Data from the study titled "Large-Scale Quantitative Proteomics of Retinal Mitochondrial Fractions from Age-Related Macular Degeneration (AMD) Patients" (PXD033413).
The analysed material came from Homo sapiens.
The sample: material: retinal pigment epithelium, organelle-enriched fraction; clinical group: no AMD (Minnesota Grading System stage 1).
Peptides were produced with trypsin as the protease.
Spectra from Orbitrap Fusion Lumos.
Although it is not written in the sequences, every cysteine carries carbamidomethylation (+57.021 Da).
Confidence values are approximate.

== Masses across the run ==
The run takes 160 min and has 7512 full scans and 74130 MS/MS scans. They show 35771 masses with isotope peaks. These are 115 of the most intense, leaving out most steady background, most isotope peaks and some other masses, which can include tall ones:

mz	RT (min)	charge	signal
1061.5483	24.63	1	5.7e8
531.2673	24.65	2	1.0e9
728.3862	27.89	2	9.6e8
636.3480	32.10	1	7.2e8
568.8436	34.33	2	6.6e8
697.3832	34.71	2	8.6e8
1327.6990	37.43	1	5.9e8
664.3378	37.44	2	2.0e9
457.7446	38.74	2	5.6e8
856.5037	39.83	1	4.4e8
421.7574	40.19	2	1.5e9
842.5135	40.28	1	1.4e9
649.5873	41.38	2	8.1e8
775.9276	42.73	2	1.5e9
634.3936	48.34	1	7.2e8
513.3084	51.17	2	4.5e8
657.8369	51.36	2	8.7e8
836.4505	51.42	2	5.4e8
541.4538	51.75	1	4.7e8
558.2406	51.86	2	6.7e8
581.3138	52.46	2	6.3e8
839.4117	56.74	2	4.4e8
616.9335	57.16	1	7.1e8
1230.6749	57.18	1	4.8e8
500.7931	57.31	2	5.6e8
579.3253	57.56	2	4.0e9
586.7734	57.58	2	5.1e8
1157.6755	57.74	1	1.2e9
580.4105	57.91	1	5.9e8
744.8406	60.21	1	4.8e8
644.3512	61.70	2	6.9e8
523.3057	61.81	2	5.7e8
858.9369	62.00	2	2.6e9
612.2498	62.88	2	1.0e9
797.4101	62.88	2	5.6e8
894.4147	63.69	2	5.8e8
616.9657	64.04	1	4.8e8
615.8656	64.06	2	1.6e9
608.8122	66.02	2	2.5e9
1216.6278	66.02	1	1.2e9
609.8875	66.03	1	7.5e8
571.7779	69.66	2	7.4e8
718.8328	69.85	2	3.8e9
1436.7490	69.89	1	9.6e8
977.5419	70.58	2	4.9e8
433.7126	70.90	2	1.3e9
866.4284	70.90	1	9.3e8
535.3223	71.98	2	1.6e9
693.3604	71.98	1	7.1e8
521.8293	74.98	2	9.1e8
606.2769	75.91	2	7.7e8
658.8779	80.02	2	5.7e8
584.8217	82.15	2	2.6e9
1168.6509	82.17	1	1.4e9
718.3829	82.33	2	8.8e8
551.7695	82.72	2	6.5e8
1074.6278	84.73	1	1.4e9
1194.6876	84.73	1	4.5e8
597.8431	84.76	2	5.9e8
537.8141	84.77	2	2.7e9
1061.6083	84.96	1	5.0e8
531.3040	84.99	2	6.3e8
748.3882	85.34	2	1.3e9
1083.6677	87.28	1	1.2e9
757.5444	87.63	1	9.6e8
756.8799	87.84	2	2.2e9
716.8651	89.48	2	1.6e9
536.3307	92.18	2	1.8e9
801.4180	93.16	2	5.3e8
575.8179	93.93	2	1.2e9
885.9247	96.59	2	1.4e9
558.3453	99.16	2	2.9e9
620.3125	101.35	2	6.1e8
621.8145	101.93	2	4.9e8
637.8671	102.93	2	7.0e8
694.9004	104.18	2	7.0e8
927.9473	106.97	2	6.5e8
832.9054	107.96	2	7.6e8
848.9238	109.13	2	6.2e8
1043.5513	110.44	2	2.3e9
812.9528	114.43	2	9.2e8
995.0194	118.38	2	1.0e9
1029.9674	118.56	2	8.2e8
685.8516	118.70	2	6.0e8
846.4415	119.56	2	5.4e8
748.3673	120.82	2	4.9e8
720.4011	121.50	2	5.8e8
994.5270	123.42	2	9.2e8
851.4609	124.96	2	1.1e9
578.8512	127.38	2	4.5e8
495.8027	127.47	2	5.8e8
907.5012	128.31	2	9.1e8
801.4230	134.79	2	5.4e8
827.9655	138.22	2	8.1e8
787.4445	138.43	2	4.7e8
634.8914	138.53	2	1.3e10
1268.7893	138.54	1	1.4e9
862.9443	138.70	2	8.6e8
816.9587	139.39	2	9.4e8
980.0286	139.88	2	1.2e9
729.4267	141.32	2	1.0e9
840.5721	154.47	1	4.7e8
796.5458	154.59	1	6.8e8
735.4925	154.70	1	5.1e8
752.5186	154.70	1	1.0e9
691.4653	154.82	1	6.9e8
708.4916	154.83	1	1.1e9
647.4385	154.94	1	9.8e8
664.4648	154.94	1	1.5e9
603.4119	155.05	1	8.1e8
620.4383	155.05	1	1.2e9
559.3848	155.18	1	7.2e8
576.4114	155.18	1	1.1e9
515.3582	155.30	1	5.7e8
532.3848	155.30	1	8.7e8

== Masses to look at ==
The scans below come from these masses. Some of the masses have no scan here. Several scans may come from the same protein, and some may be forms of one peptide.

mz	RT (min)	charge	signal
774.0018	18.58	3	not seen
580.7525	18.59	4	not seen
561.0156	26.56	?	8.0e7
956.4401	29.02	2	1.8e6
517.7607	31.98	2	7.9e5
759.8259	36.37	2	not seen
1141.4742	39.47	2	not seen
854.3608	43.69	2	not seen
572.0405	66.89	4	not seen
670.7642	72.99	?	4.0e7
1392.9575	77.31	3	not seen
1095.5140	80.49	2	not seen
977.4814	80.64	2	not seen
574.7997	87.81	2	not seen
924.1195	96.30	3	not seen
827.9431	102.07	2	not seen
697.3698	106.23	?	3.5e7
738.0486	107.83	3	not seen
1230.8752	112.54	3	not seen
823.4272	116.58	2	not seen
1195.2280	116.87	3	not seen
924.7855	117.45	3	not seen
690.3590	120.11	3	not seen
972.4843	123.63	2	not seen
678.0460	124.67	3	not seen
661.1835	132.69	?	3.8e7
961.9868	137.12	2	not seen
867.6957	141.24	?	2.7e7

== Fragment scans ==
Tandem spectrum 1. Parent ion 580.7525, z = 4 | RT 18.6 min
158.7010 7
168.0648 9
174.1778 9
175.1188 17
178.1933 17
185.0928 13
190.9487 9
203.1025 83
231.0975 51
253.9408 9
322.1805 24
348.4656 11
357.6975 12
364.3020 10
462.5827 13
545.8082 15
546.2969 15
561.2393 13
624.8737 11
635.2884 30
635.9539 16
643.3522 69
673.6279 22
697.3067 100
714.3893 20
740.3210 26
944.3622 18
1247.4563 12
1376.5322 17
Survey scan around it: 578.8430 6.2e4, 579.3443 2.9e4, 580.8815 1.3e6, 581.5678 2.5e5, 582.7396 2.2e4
Fragment annotation: y1 +R (175.1188) | y4 +KQD (546.2969) | y5 +P (643.3522) | y5++ (322.1805) | y6 +A (714.3893) | y6++ (357.6975) | y17+++ (635.2884) | y18+++ +D (673.6279) | y19+++ +A (697.3067) | y20+++ +E (740.3210) | b2 +TE (231.0975) | a2 (203.1025)
Possible identities:
  TEADEDRGQGDSSEEAPKQDR, highly likely
From: Sushi domain-containing protein 5 (SUSD5, O60279)

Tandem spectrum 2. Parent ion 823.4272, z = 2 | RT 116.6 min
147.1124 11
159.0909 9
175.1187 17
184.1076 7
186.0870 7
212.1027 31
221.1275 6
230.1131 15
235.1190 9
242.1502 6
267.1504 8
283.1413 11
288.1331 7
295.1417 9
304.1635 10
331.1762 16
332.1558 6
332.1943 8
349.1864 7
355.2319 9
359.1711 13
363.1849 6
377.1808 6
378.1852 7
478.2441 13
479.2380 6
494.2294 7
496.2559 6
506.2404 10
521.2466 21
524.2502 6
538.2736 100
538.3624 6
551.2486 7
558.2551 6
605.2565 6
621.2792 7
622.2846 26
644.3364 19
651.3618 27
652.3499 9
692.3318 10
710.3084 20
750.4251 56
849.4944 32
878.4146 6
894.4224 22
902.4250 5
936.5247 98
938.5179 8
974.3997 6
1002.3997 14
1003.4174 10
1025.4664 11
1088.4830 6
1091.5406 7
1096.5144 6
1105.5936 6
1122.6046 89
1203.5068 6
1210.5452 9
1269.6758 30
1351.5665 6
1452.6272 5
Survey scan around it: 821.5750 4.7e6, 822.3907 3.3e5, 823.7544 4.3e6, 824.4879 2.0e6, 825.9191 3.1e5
Fragment annotation: y1 +R (175.1187) | y2 +E (304.1635) | y4 +PH (538.2736) | y5 +I (651.3618) | y6 +V (750.4251) | y7 +V (849.4944) | y8 +S (936.5247) | y9 +W (1122.6046) | y10 +F (1269.6758) | b3 +AGT (230.1131) | b4 +F (377.1808) | b5 +F (524.2502) | y4-NH3 (521.2466) | b3-H2O (212.1027) | b4-H2O (359.1711) | b5-H2O (506.2404) | b8-H2O (878.4146) | a4 (349.1864) | a5 (496.2559) | int(PH) (235.1190) | int(FF-CO) (267.1504) | int(FF) (295.1417) | imm W (159.0909)
Possible identities:
  AGTFFWSVVIPHER, almost certain
From: Autotaxin (ENPP2, Q13822)

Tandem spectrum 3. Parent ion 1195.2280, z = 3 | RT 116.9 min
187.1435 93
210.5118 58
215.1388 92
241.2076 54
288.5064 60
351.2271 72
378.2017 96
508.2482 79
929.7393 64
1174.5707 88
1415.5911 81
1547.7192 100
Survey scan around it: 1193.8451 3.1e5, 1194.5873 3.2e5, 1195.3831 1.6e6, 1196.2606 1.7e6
Fragment annotation: y4 (508.2482) | b2 +TL (215.1388) | b3 +Y (378.2017) | a2 (187.1435)
Possible identities:
  TLYLTYCANHPSAVNVLTEHSEELGEFMETK, about even
From: Rho guanine nucleotide exchange factor 7 (ARHGEF7, Q14155), if the peptide is right

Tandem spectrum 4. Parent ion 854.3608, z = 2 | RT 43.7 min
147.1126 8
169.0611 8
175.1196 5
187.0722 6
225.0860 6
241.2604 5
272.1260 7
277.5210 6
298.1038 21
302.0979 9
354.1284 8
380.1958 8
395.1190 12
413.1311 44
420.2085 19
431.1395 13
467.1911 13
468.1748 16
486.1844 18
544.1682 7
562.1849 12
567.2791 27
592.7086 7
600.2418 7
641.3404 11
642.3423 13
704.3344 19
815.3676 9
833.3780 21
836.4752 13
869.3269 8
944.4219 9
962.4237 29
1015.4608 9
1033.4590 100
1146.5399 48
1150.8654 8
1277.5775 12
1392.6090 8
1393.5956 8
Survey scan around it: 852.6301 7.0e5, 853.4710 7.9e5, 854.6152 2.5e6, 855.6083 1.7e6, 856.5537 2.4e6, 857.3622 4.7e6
Fragment annotation: y1 +K (147.1126) | y4 +GSE (420.2085) | y5 +F (567.2791) | y6 +H (704.3344) | y7 +E (833.3780) | y8 +E (962.4237) | y9 +A (1033.4590) | y10 +I (1146.5399) | y11 +M (1277.5775) | y12 +D (1392.6090) | b2 +EG (187.0722) | b4 +ED (431.1395) | b5 +M (562.1849) | y7-H2O (815.3676) | b2-H2O (169.0611) | b3-H2O (298.1038) | b4-H2O (413.1311) | b5-H2O (544.1682) | int(GED) (302.0979) | int(AEEH) (467.1911)
Possible identities:
  EGEDMIAEEHFGSEK, almost certain
From: Spectrin beta chain, non-erythrocytic 1 (SPTBN1, Q01082)

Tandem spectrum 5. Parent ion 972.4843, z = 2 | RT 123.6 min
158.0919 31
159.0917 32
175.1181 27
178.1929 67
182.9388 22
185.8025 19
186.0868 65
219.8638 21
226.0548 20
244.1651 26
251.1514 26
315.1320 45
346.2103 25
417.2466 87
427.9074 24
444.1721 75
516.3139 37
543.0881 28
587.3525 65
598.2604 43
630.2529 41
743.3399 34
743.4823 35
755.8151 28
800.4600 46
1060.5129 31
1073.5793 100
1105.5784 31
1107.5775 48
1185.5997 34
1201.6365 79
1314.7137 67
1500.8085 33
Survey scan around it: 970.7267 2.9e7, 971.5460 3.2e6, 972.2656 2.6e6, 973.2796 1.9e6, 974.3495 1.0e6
Fragment annotation: y3 +QAK (346.2103) | y4 +A (417.2466) | y5 +V (516.3139) | y6 +A (587.3525) | y8 +NV (800.4600) | y10 +CI (1073.5793) | y11 +Q (1201.6365) | y12 +L (1314.7137) | y13 +W (1500.8085) | b2 +NA (186.0868) | b3 +E (315.1320) | b4 +E (444.1721) | b5 +W (630.2529) | b6 +L (743.3399) | a2 (158.0919) | imm W (159.0917)
Possible identities:
  NAEEWLQCINVAVAQAK, almost certain
From: Ventricular zone-expressed PH domain-containing protein homolog 1 (VEPH1, Q14D04)

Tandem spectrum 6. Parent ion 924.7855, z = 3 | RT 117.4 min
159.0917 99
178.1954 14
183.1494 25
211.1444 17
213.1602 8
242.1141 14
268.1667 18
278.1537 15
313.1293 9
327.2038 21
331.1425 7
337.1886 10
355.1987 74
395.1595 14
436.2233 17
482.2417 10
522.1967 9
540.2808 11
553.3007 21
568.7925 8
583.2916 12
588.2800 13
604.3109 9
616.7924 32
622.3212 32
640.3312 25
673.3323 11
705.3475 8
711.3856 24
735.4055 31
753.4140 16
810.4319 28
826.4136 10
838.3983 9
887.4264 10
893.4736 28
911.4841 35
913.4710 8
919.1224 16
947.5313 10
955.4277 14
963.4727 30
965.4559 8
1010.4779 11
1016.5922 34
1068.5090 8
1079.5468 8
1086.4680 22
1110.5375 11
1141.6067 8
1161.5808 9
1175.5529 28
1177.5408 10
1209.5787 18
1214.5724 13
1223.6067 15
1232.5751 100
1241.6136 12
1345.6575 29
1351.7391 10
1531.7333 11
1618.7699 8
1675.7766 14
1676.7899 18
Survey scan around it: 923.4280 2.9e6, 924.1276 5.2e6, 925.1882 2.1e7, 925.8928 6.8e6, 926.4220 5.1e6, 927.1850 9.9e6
Fragment annotation: y8 (1068.5090) | y15++ (887.4264) | b10 (1232.5751) | b10++ (616.7924) | b11 +I (1345.6575) | b11++ (673.3323) | b13 +AD (1531.7333) | b20++ (1177.5408) | b21++ +Q (1241.6136) | b10-H2O (1214.5724)
Possible identities:
  RHEMPPHIYAIADTAYRSMLQDR as its M+1 isotope, about even
From: Myosin-11 (MYH11, P35749), if the peptide is right

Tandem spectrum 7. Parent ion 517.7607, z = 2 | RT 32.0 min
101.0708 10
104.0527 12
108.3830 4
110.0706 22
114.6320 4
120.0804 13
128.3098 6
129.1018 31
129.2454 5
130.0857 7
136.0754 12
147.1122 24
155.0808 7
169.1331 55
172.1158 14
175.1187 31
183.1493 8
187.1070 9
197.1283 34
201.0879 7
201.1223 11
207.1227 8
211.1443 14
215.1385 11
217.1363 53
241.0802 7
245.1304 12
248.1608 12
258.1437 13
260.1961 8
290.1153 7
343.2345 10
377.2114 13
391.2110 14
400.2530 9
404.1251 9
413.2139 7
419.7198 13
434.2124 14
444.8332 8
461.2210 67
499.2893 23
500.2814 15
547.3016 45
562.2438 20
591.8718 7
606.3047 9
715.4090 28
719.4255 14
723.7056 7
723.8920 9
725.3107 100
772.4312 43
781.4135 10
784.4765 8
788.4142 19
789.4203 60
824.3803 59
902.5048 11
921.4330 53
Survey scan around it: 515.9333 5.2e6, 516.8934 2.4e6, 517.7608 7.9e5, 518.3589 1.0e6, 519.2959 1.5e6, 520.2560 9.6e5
Fragment annotation: y1 +R (175.1187) | y4 +EEE (562.2438) | y5 +Y (725.3107) | y6 +V (824.3803) | y7 +P (921.4330) | y7++ (461.2210) | b2 +IP (211.1443) | a2 (183.1493) | imm Y (136.0754)
Possible identities:
  IPVYEEER, almost certain
From: Metal transporter CNNM3 (CNNM3, Q8NE01)
Looks chimeric with: RYNIPHGPVVGSTR, charge 3, m/z 518.28; its peaks: b3 (434.2124) | b4 (547.3016) | y7 (715.4090) | y8 (772.4312) | b6 (781.4135)

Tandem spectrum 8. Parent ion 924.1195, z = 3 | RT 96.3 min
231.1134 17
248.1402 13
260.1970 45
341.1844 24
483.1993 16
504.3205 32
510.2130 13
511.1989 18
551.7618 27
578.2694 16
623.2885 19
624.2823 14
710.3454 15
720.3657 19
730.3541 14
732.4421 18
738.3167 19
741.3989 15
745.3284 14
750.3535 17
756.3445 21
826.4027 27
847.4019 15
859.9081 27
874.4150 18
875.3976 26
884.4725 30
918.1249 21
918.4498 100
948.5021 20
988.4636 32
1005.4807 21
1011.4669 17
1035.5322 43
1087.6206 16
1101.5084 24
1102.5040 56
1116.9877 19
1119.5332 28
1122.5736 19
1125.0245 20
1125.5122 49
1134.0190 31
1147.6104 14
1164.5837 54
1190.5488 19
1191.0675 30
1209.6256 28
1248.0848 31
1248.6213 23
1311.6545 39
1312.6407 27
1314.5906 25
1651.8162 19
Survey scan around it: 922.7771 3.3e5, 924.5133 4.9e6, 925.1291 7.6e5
Fragment annotation: y2 +IK (260.1970) | y4 +ML (504.3205) | y6 +LD (732.4421) | y8 +TD (948.5021) | y9 +S (1035.5322) | y10 +E (1164.5837) | y11 +F (1311.6545) | y12++ +K (720.3657) | y14 +PD (1651.8162) | y14++ (826.4027) | b8 (1005.4807) | b9 +N (1119.5332) | b12++ +PDK (730.3541) | b19++ (1134.0190) | b22++ +MLI (1312.6407) | y15-H2O++ (874.4150) | b4-H2O (510.2130) | b4-NH3 (511.1989) | b5-H2O (623.2885) | b5-NH3 (624.2823) | b6-NH3 (738.3167) | b8-NH3 (988.4636) | b9-H2O (1101.5084) | b9-NH3 (1102.5040) | b9-NH3++ (551.7618) | b11-NH3 (1314.5906) | b14-NH3++ (859.9081) | b17-NH3++ (1011.4669) | b19-H2O++ (1125.0245) | b19-NH3++ (1125.5122) | b20-H2O++ (1190.5488) | a2 (248.1402) | prec-H2O+++ (918.1249) | prec-NH3+++ (918.4498)
Possible identities:
  QFDHLNHLNPDKFESTDLDMLIK, almost certain
From: Nucleobindin-2 (NUCB2, P80303)

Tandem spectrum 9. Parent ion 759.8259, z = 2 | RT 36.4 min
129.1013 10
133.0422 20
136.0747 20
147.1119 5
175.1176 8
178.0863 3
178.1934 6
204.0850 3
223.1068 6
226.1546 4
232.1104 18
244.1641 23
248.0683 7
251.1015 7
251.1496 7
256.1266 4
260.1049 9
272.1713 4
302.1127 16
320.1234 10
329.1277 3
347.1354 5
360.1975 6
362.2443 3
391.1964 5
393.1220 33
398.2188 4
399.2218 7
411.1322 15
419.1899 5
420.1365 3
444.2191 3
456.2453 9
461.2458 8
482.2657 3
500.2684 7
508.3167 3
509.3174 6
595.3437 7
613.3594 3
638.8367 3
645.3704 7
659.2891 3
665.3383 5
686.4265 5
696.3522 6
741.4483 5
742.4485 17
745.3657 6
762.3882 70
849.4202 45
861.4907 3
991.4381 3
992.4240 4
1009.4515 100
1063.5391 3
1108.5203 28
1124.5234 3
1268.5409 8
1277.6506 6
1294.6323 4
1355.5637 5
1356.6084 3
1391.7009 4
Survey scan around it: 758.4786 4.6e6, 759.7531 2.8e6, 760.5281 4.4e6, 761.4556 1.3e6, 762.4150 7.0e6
Fragment annotation: y1 +R (175.1176) | y3 +GQ (360.1975) | y4 +T (461.2458) | y6 +GF (665.3383) | y7 +P (762.3882) | y8 +S (849.4202) | y9 +C (1009.4515) | y10 +V (1108.5203) | y11 +C (1268.5409) | y12 +S (1355.5637) | b2 +YS (251.1015) | b3 +C (411.1322) | y4-NH3 (444.2191) | y7-NH3 (745.3657) | y9-H2O (991.4381) | y9-NH3 (992.4240) | b3-H2O (393.1220) | a2 (223.1068) | int(CV-CO) (232.1104) | int(SC) (248.0683) | int(CV) (260.1049) | int(SCV-H2O) (329.1277) | int(SCV) (347.1354) | int(CVC) (420.1365) | imm C(cam) (133.0422) | imm Y (136.0747)
Possible identities:
  YSCVCSPGFTGQR, almost certain
From: Neurogenic locus notch homolog protein 2 (NOTCH2, Q04721)

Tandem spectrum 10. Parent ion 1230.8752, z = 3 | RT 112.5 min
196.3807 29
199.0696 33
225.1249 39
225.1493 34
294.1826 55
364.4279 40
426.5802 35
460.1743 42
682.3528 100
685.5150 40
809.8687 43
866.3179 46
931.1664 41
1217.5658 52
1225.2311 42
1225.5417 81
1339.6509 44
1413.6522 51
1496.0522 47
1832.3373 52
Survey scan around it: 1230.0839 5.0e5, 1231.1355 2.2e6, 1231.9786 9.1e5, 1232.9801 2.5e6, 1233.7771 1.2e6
Fragment annotation: y2 +FK (294.1826) | y5 +PYQ (682.3528) | y21++ (1217.5658) | b4 (460.1743) | b7 +ENY (866.3179) | b2-H2O (199.0696)
Possible identities:
  DTQDENYFKDILSDNSGREDSENTFSPYQFK as its M+1 isotope, about even
From: Tyrosine-protein phosphatase non-receptor type 13 (PTPN13, Q12923), if the peptide is right

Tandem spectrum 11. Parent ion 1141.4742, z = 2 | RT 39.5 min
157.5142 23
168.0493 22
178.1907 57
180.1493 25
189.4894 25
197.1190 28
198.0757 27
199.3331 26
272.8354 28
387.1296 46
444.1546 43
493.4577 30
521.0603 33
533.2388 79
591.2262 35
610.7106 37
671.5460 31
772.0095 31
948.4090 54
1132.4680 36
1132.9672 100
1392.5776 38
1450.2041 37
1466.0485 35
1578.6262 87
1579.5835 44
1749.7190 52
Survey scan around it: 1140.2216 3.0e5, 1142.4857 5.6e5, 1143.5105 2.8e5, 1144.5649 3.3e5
Fragment annotation: y4 (533.2388) | y10 (1392.5776) | y12 +GE (1578.6262) | y15++ +GFL (948.4090) | b3 +CPE (387.1296) | b4 +G (444.1546) | b5 +F (591.2262) | b14 (1749.7190) | prec-H2O++ (1132.4680) | prec-NH3++ (1132.9672)
Possible identities:
  CPEGFLGEYCQHRDPCEK, highly likely
From: Neurogenic locus notch homolog protein 2 (NOTCH2, Q04721) (or a close relative)

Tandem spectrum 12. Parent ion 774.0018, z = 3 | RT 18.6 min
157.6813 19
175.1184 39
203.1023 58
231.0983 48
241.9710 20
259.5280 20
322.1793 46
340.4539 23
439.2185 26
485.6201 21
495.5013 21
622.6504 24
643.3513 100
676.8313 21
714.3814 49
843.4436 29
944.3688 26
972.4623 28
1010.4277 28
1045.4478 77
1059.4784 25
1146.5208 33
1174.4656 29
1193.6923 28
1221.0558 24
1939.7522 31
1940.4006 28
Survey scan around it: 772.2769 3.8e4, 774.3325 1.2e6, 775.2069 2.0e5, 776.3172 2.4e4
Same neutral mass as scan 1, in a different charge state and at about the same time. Shared peaks include scan 1's b2, y1, y5, y5++ and y6.
Fragment annotation: y1 +R (175.1184) | y5 (643.3513) | y5++ (322.1793) | y6 +A (714.3814) | y7 +E (843.4436) | y8 +E (972.4623) | y10 +SS (1146.5208) | y19++ (1045.4478) | b2 +TE (231.0983) | b11 (1174.4656) | a2 (203.1023)
Possible identities:
  TEADEDRGQGDSSEEAPKQDR, highly likely
From: Sushi domain-containing protein 5 (SUSD5, O60279)

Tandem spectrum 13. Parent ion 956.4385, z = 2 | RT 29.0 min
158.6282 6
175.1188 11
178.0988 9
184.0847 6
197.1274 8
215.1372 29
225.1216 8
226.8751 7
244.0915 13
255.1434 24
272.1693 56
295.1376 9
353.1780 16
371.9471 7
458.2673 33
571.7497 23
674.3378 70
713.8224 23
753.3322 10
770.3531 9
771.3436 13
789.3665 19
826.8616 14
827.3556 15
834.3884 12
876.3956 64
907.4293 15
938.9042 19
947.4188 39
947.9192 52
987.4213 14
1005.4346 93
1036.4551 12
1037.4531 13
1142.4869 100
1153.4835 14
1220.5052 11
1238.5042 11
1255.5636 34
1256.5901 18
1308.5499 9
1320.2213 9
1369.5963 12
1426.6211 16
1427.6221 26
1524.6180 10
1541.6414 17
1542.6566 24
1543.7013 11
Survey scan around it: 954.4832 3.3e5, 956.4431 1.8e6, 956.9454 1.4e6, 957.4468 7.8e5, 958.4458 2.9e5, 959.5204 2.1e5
Fragment annotation: y1 +R (175.1188) | y2 +P (272.1693) | y4 +SV (458.2673) | y6 +SE (674.3378) | y7 +D (789.3665) | y8 +S (876.3956) | y9 +E (1005.4346) | y10 +H (1142.4869) | y10++ (571.7497) | y11 +L (1255.5636) | y12 +N (1369.5963) | y13 +G (1426.6211) | y13++ (713.8224) | y14++ +N[Deamidated] (771.3436) | b7 (770.3531) | b8 +H (907.4293) | b9 +E (1036.4551) | b11 +SD (1238.5042) | b14 +SES (1541.6414) | y2-NH3 (255.1434) | y9-H2O (987.4213) | y15-NH3++ (826.8616) | b2-H2O (225.1216) | b3-H2O (353.1780) | b7-NH3 (753.3322) | b11-H2O (1220.5052) | b14-NH3 (1524.6180) | a2 (215.1372) | prec-H2O++ (947.4188) | prec-NH3++ (947.9192) | int(VP) (197.1274) | int(QN[Deamidated]) (244.0915) | b9 13C (1037.4531) | y13 13C (1427.6221) | b14 13C (1542.6566)
Possible identities:
  EIQN[Deamidated]GNLHESDSESVPR, almost certain
From: Kinectin (KTN1, Q86UP2)

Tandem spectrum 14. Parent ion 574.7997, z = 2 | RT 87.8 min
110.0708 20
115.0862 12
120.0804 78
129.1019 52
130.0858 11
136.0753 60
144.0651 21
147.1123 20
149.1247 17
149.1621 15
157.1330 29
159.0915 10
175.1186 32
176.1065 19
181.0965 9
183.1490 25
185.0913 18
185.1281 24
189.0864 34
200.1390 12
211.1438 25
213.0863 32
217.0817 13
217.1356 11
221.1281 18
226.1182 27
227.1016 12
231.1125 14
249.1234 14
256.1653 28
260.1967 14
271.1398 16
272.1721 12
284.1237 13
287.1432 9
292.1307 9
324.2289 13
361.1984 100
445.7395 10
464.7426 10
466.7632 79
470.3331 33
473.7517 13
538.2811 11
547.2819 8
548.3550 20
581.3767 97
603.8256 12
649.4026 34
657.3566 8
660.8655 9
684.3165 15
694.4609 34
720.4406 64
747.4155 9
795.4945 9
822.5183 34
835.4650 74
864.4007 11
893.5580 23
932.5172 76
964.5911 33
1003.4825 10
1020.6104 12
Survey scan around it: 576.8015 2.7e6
Fragment annotation: y1 +R (175.1186) | y4 +FLL (548.3550) | y5 +T (649.4026) | y6 +A (720.4406) | y7 +D (835.4650) | y8 +P (932.5172) | y8++ (466.7632) | b2 +DT (217.0817) | a2 (189.0864) | int(PDA) (284.1237) | imm F (120.0804)
Possible identities:
  DTPDATFLLR, almost certain
From: Metal transporter CNNM3 (CNNM3, Q8NE01)
Looks chimeric with: ALAAQLPVLPR, charge 2, m/z 574.86; its peaks: b2 (185.1281) | b3 (256.1653) | y2 (272.1721) | y5 (581.3767) | y6 (694.4609) | y7 (822.5183) | y8 (893.5580) | y9 (964.5911)

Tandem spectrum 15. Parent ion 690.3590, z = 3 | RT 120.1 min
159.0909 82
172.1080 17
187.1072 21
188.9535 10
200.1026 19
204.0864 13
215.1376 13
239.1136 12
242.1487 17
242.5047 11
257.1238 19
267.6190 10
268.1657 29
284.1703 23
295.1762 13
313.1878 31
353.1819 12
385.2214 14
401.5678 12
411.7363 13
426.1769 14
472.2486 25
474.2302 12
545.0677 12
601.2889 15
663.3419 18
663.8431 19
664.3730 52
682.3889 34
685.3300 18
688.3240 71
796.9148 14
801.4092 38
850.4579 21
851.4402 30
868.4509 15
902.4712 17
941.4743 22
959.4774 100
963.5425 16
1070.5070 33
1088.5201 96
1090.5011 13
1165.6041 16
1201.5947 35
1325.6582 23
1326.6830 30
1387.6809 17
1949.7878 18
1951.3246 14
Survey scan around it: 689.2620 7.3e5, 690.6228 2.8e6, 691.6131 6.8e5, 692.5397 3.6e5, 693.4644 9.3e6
Fragment annotation: y2 +HK (284.1703) | y3 +T (385.2214) | y4 +S (472.2486) | y5 +E (601.2889) | y6 +S (688.3240) | y7 +L (801.4092) | y8 +T (902.4712) | y9 +G (959.4774) | y10 +E (1088.5201) | y11 +L (1201.5947) | y12 +W (1387.6809) | b2 +QA (200.1026) | b3 +I (313.1878) | b6 +IQQ (682.3889) | b7 +W (868.4509) | y9-H2O (941.4743) | y10-H2O (1070.5070) | y12-H2O++ (685.3300) | b3-H2O (295.1762) | b6-H2O (664.3730) | b7-H2O (850.4579) | b7-NH3 (851.4402) | b8-H2O (963.5425) | a2 (172.1080) | int(TL) (215.1376) | int(TH) (239.1136) | int(IQ) (242.1487) | int(QQ) (257.1238) | imm W (159.0909)
Possible identities:
  QAIIQQWLEGTLSESTHK, almost certain
From: Conserved oligomeric Golgi complex subunit 2 (COG2, Q14746)

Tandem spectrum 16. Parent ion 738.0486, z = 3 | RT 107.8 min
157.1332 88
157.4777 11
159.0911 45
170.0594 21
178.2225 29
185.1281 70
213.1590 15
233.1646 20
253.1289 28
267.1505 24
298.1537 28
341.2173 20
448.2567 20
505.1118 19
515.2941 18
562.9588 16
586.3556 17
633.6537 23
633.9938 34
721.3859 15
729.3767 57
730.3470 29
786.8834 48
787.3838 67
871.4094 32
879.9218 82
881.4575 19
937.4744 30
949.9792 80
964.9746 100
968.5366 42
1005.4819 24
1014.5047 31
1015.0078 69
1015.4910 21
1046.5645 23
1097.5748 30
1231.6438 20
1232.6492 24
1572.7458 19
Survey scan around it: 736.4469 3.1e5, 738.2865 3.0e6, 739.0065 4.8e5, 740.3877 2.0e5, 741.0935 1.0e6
Fragment annotation: y4 (448.2567) | y8 (968.5366) | y9 +E (1097.5748) | y12++ +SCL (729.3767) | y13 +D (1572.7458) | y13++ (786.8834) | y14++ +W (879.9218) | y16++ +GL (964.9746) | y17++ +V (1014.5047) | b2 +AL (185.1281) | b4 +VG (341.2173) | y14-NH3++ (871.4094) | a2 (157.1332) | int(LV) (213.1590) | imm W (159.0911) | y13++ 13C (787.3838) | y17++ 13C (1015.0078)
Possible identities:
  ALVGLWDSCLEHNLRPFGK, almost certain
From: Ventricular zone-expressed PH domain-containing protein homolog 1 (VEPH1, Q14D04)

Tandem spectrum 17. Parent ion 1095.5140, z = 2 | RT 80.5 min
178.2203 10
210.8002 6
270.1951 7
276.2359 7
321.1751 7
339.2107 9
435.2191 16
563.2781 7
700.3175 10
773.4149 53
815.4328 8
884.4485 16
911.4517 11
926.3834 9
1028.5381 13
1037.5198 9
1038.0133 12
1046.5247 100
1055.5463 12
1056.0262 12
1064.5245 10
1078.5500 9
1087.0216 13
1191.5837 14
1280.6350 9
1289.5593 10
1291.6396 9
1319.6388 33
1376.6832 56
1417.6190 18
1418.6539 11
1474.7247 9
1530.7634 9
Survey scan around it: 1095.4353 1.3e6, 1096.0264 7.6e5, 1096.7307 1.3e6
Fragment annotation: y3 +SSK (321.1751) | y4 +N (435.2191) | y5 +Q (563.2781) | y7 +PL (773.4149) | b2 +RL (270.1951) | b7 (926.3834) | b10 +SLY (1289.5593) | b11 +Q (1417.6190) | y8-NH3 (884.4485) | b3-H3PO4 (339.2107) | b10-H3PO4 (1191.5837) | b11-H3PO4 (1319.6388) | prec-H3PO4++ (1046.5247)
Possible identities:
  RLS[Phospho]CSELSLYQPLQNSSK, more likely than not
  RLSCS[Phospho]ELSLYQPLQNSSK, less likely
From: Tyrosine-protein phosphatase non-receptor type 13 (PTPN13, Q12923)

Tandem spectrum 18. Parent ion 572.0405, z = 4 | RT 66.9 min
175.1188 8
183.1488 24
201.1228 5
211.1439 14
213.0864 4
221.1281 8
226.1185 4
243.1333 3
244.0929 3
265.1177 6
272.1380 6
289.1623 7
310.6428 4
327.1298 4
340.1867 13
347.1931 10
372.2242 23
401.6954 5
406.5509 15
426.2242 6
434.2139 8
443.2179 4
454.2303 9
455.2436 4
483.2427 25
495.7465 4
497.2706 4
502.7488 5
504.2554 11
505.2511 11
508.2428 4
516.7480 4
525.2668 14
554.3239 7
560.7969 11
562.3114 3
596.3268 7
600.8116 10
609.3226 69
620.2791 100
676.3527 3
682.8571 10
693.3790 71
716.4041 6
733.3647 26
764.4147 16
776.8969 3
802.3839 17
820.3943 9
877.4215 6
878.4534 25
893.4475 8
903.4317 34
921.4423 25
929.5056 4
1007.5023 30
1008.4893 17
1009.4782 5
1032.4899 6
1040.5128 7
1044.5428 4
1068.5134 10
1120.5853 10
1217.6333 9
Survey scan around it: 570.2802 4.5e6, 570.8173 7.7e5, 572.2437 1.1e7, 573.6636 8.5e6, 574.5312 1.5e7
Fragment annotation: y1 +R (175.1188) | y2 +N (289.1623) | y3 +H (426.2242) | y4 +G (483.2427) | y5 +I (596.3268) | y6 +P (693.3790) | y6++ (347.1931) | y7 +A (764.4147) | y8 +N (878.4534) | y9 +E (1007.5023) | y9++ (504.2554) | y10 +L (1120.5853) | y10++ (560.7969) | y11 +P (1217.6333) | y11++ (609.3226) | y11+++ (406.5509) | y12++ +F (682.8571) | y14++ +ST (776.8969) | b3 +RYN (434.2139) | b4 +A (505.2511) | b5 +D (620.2791) | b5++ (310.6428) | b6 +I (733.3647) | b7 +S (820.3943) | b8 +T (921.4423) | b9 +F (1068.5134) | y2-NH3 (272.1380) | y6-NH3 (676.3527) | y9-NH3++ (495.7465) | y11-NH3++ (600.8116) | b7-H2O (802.3839) | b7-H2O++ (401.6954) | b8-H2O (903.4317) | b16-NH3++ (893.4475) | a9 (1040.5128) | int(PL-CO) (183.1488) | int(IS) (201.1228) | int(PL) (211.1439) | int(LE) (243.1333) | int(EN) (244.0929) | int(PLE) (340.1867) | int(PLEN) (454.2303) | int(PLENA) (525.2668)
Possible identities:
  RYNADISTFPLENAPIGHNR, almost certain
From: 5,6-dihydroxyindole-2-carboxylic acid oxidase (TYRP1, P17643)

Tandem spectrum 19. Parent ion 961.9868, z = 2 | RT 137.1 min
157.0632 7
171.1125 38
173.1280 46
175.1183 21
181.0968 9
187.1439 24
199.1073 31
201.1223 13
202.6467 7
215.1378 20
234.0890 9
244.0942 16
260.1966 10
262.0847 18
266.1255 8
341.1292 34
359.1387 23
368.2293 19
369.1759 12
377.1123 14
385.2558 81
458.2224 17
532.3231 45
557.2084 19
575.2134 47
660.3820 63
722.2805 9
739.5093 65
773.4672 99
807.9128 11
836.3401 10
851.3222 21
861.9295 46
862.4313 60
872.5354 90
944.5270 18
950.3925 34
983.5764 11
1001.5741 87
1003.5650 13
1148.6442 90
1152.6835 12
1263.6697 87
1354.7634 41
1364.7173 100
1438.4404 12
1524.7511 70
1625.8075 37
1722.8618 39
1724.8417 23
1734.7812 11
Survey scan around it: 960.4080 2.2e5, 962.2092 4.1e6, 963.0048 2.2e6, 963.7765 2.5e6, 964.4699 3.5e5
Fragment annotation: y1 +R (175.1183) | y3 +PL (385.2558) | y4 +F (532.3231) | y5 +Q (660.3820) | y6 +I (773.4672) | y7 +V (872.5354) | y8 +E (1001.5741) | y9 +F (1148.6442) | y10 +D (1263.6697) | y11 +T (1364.7173) | y12 +C (1524.7511) | y13 +T (1625.8075) | y14 +P (1722.8618) | y14++ (861.9295) | b2 +SI (201.1223) | y3-NH3 (368.2293) | a2 (173.1280) | int(PT-CO) (171.1125) | int(PT-H2O) (181.0968) | int(PT) (199.1073) | int(TC-CO) (234.0890) | int(TC) (262.0847) | int(PTC-H2O) (341.1292) | int(PTC) (359.1387) | int(CTD) (377.1123) | int(PTCTD) (575.2134) | int(PTCTDF) (722.2805) | y14++ 13C (862.4313)
Possible identities:
  SIPTCTDFEVIQFPLR, almost certain
From: SPARC-like protein 1 (SPARCL1, Q14515)

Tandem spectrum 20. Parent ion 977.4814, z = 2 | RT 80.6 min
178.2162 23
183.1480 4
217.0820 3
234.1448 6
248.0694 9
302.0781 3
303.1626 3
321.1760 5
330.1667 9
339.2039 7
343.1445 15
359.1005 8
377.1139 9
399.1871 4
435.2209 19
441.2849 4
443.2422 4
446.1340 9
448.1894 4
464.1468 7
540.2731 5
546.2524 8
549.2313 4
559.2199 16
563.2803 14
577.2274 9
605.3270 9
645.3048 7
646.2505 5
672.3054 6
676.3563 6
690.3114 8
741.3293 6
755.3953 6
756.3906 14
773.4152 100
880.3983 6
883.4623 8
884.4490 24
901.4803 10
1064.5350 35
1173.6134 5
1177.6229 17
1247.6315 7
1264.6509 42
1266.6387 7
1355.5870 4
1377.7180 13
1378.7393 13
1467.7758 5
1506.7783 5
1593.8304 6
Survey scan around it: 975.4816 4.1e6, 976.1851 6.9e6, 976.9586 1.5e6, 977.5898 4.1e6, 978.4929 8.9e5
Fragment annotation: y2 +SK (234.1448) | y3 +S (321.1760) | y4 +N (435.2209) | y5 +Q (563.2803) | y6 +L (676.3563) | y7 +P (773.4152) | y8 +Q (901.4803) | y9 +Y (1064.5350) | y10 +L (1177.6229) | y11 +S (1264.6509) | y13 +EL (1506.7783) | y14 +S (1593.8304) | b4 (448.1894) | b5 +E (577.2274) | b6 +L (690.3114) | y3-H2O (303.1626) | y5-NH3 (546.2524) | y7-H2O (755.3953) | y7-NH3 (756.3906) | y8-H2O (883.4623) | y8-NH3 (884.4490) | y11-NH3 (1247.6315) | b3-H2O (343.1445) | b5-H2O (559.2199) | b6-H2O (672.3054) | a5 (549.2313) | int(SE) (217.0820) | int(SC) (248.0694) | int(SEL) (330.1667) | int(QPL) (339.2039) | int(CSE-H2O) (359.1005) | int(CSE) (377.1139) | int(SCSE) (464.1468) | int(PLQNS) (540.2731)
Possible identities:
  LSCSELSLYQPLQNSSK, almost certain
From: Tyrosine-protein phosphatase non-receptor type 13 (PTPN13, Q12923)

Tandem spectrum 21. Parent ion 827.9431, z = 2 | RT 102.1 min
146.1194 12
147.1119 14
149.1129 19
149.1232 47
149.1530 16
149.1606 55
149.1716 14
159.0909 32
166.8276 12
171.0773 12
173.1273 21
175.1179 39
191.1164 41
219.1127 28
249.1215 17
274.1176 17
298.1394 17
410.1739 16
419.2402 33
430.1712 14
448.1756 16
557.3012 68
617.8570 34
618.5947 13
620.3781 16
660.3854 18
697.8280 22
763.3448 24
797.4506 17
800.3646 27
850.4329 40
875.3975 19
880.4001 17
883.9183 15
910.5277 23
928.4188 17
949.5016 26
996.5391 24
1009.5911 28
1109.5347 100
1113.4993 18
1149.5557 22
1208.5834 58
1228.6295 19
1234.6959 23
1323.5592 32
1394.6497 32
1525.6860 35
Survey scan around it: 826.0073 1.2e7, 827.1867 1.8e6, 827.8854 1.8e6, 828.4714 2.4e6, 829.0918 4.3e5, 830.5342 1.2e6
Fragment annotation: y1 +K (147.1119) | y6 (660.3854) | y7 +H (797.4506) | y8 +I (910.5277) | y9 +V (1009.5911) | y12 +PGA (1234.6959) | y12++ (617.8570) | a2 (249.1215)
Possible identities:
  FESGPGAVIHSLLAEK, highly likely
From: Bridge-like lipid transfer protein family member 3B (BLTP3B, A0JNW5)
Looks chimeric with: SNAHYNLQNAFNLAEQHLGLTK, charge 3, m/z 828.42; its peaks: b4 (410.1739) | b7 (800.3646) | b8 (928.4188) | y9 (996.5391) | b10 (1113.4993)

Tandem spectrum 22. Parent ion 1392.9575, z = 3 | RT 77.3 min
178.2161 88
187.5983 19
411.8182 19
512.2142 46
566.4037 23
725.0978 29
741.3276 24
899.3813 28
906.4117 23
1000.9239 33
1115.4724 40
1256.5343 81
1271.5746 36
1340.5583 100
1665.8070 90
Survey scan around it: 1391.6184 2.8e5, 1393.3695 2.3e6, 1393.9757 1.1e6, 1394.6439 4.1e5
Fragment annotation: y9 (899.3813) | y11 +SE (1115.4724) | y13 +PQ (1340.5583) | y19++ (1000.9239) | y24++ (1256.5343) | b11 (1271.5746) | b15 (1665.8070) | int(PPDMA) (512.2142)
Possible identities:
  IPNKPEFEDSNPSPLPPDMAPGQSYQPQSESASSSSMDK, about even
From: Tyrosine-protein phosphatase non-receptor type 13 (PTPN13, Q12923), if the peptide is right

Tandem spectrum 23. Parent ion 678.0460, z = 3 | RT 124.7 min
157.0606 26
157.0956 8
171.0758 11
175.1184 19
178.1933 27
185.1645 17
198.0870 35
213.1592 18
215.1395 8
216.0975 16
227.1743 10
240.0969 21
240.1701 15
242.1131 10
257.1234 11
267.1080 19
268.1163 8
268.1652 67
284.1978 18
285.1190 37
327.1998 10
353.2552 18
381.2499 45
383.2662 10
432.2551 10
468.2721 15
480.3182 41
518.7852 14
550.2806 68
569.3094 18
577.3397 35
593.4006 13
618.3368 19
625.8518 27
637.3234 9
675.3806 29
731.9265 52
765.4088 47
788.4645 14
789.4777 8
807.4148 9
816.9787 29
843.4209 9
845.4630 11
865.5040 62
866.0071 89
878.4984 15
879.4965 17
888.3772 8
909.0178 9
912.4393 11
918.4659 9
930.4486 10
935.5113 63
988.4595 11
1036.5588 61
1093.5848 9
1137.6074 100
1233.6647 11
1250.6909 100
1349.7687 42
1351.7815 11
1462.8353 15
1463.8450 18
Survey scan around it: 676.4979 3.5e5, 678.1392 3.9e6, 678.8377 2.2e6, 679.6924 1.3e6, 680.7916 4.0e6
Fragment annotation: y1 +R (175.1184) | y4 +PFM (550.2806) | y6 +SK (765.4088) | y7 +L (878.4984) | y8 +G (935.5113) | y9 +T (1036.5588) | y9++ (518.7852) | y10 +T (1137.6074) | y10++ (569.3094) | y11 +L (1250.6909) | y11++ (625.8518) | y12 +V (1349.7687) | y12++ (675.3806) | y13 +L (1462.8353) | y13++ (731.9265) | y14++ +I (788.4645) | y15++ +G (816.9787) | y16++ +P (865.5040) | y17++ +S (909.0178) | b3 +GAS (216.0975) | y11-NH3 (1233.6647) | b3-H2O (198.0870) | b4-H2O (285.1190) | int(LV-CO) (185.1645) | int(LV) (213.1592) | int(LT) (215.1395) | int(IL) (227.1743) | int(SPG) (242.1131) | int(PGI) (268.1652) | int(GIL) (284.1978) | int(PGIL) (381.2499) | int(GILV) (383.2662) | int(PGILV) (480.3182) | int(PGILVL) (593.4006) | y16++ 13C (866.0071) | y7 13C (879.4965) | y13 13C (1463.8450)
Possible identities:
  GASSPGILVLTTGLSKPFMR, almost certain
From: Rho guanine nucleotide exchange factor 7 (ARHGEF7, Q14155)

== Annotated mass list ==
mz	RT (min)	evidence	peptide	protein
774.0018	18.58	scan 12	TEADEDRGQGDSSEEAPKQDR	SUSD5
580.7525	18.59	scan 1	TEADEDRGQGDSSEEAPKQDR	SUSD5
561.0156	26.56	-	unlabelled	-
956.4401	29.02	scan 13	EIQN[Deamidated]GNLHESDSESVPR	KTN1
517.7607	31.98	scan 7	IPVYEEER	CNNM3
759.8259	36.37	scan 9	YSCVCSPGFTGQR	NOTCH2
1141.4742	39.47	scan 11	CPEGFLGEYCQHRDPCEK	NOTCH2 (or a close relative)
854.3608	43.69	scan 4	EGEDMIAEEHFGSEK	SPTBN1
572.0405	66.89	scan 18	RYNADISTFPLENAPIGHNR	TYRP1
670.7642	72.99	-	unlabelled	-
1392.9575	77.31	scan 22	IPNKPEFEDSNPSPLPPDMAPGQSYQPQSESASSSSMDK (uncertain)	PTPN13, if the peptide is right
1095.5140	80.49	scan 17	RLS[Phospho]CSELSLYQPLQNSSK (site uncertain)	PTPN13
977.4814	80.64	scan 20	LSCSELSLYQPLQNSSK	PTPN13
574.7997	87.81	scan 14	DTPDATFLLR	CNNM3
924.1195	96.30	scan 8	QFDHLNHLNPDKFESTDLDMLIK	NUCB2
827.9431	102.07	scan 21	FESGPGAVIHSLLAEK	BLTP3B
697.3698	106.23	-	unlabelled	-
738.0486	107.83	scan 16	ALVGLWDSCLEHNLRPFGK	VEPH1
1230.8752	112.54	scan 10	DTQDENYFKDILSDNSGREDSENTFSPYQFK as its M+1 isotope (uncertain)	PTPN13, if the peptide is right
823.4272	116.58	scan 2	AGTFFWSVVIPHER	ENPP2
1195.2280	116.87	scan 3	TLYLTYCANHPSAVNVLTEHSEELGEFMETK (uncertain)	ARHGEF7, if the peptide is right
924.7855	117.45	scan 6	RHEMPPHIYAIADTAYRSMLQDR as its M+1 isotope (only a guess)	MYH11, if the peptide is right
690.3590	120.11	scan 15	QAIIQQWLEGTLSESTHK	COG2
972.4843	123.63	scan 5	NAEEWLQCINVAVAQAK	VEPH1
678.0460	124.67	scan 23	GASSPGILVLTTGLSKPFMR	ARHGEF7
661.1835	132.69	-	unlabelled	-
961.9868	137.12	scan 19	SIPTCTDFEVIQFPLR	SPARCL1
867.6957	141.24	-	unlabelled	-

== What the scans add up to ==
- Scans 5 and 16: 2 peptides of Ventricular zone-expressed PH domain-containing protein homolog 1 (VEPH1, Q14D04). These scans cover residues 81-99 and 806-822 of its 833 residues.
- Scans 7 and 14: 2 peptides of Metal transporter CNNM3 (CNNM3, Q8NE01). These scans cover residues 56-65 and 349-356 of its 707 residues.
- Scans 9 and 11: 2 peptides of Neurogenic locus notch homolog protein 2 (NOTCH2, Q04721). These scans cover residues 53-70 and 666-678 of its 2471 residues. 1 of the peptides could also come from a close relative.
- Scans 17 and 20: 2 peptides of Tyrosine-protein phosphatase non-receptor type 13 (PTPN13, Q12923). These scans cover residues 934-951 of its 2485 residues. Scans 10 and 22 may belong here too.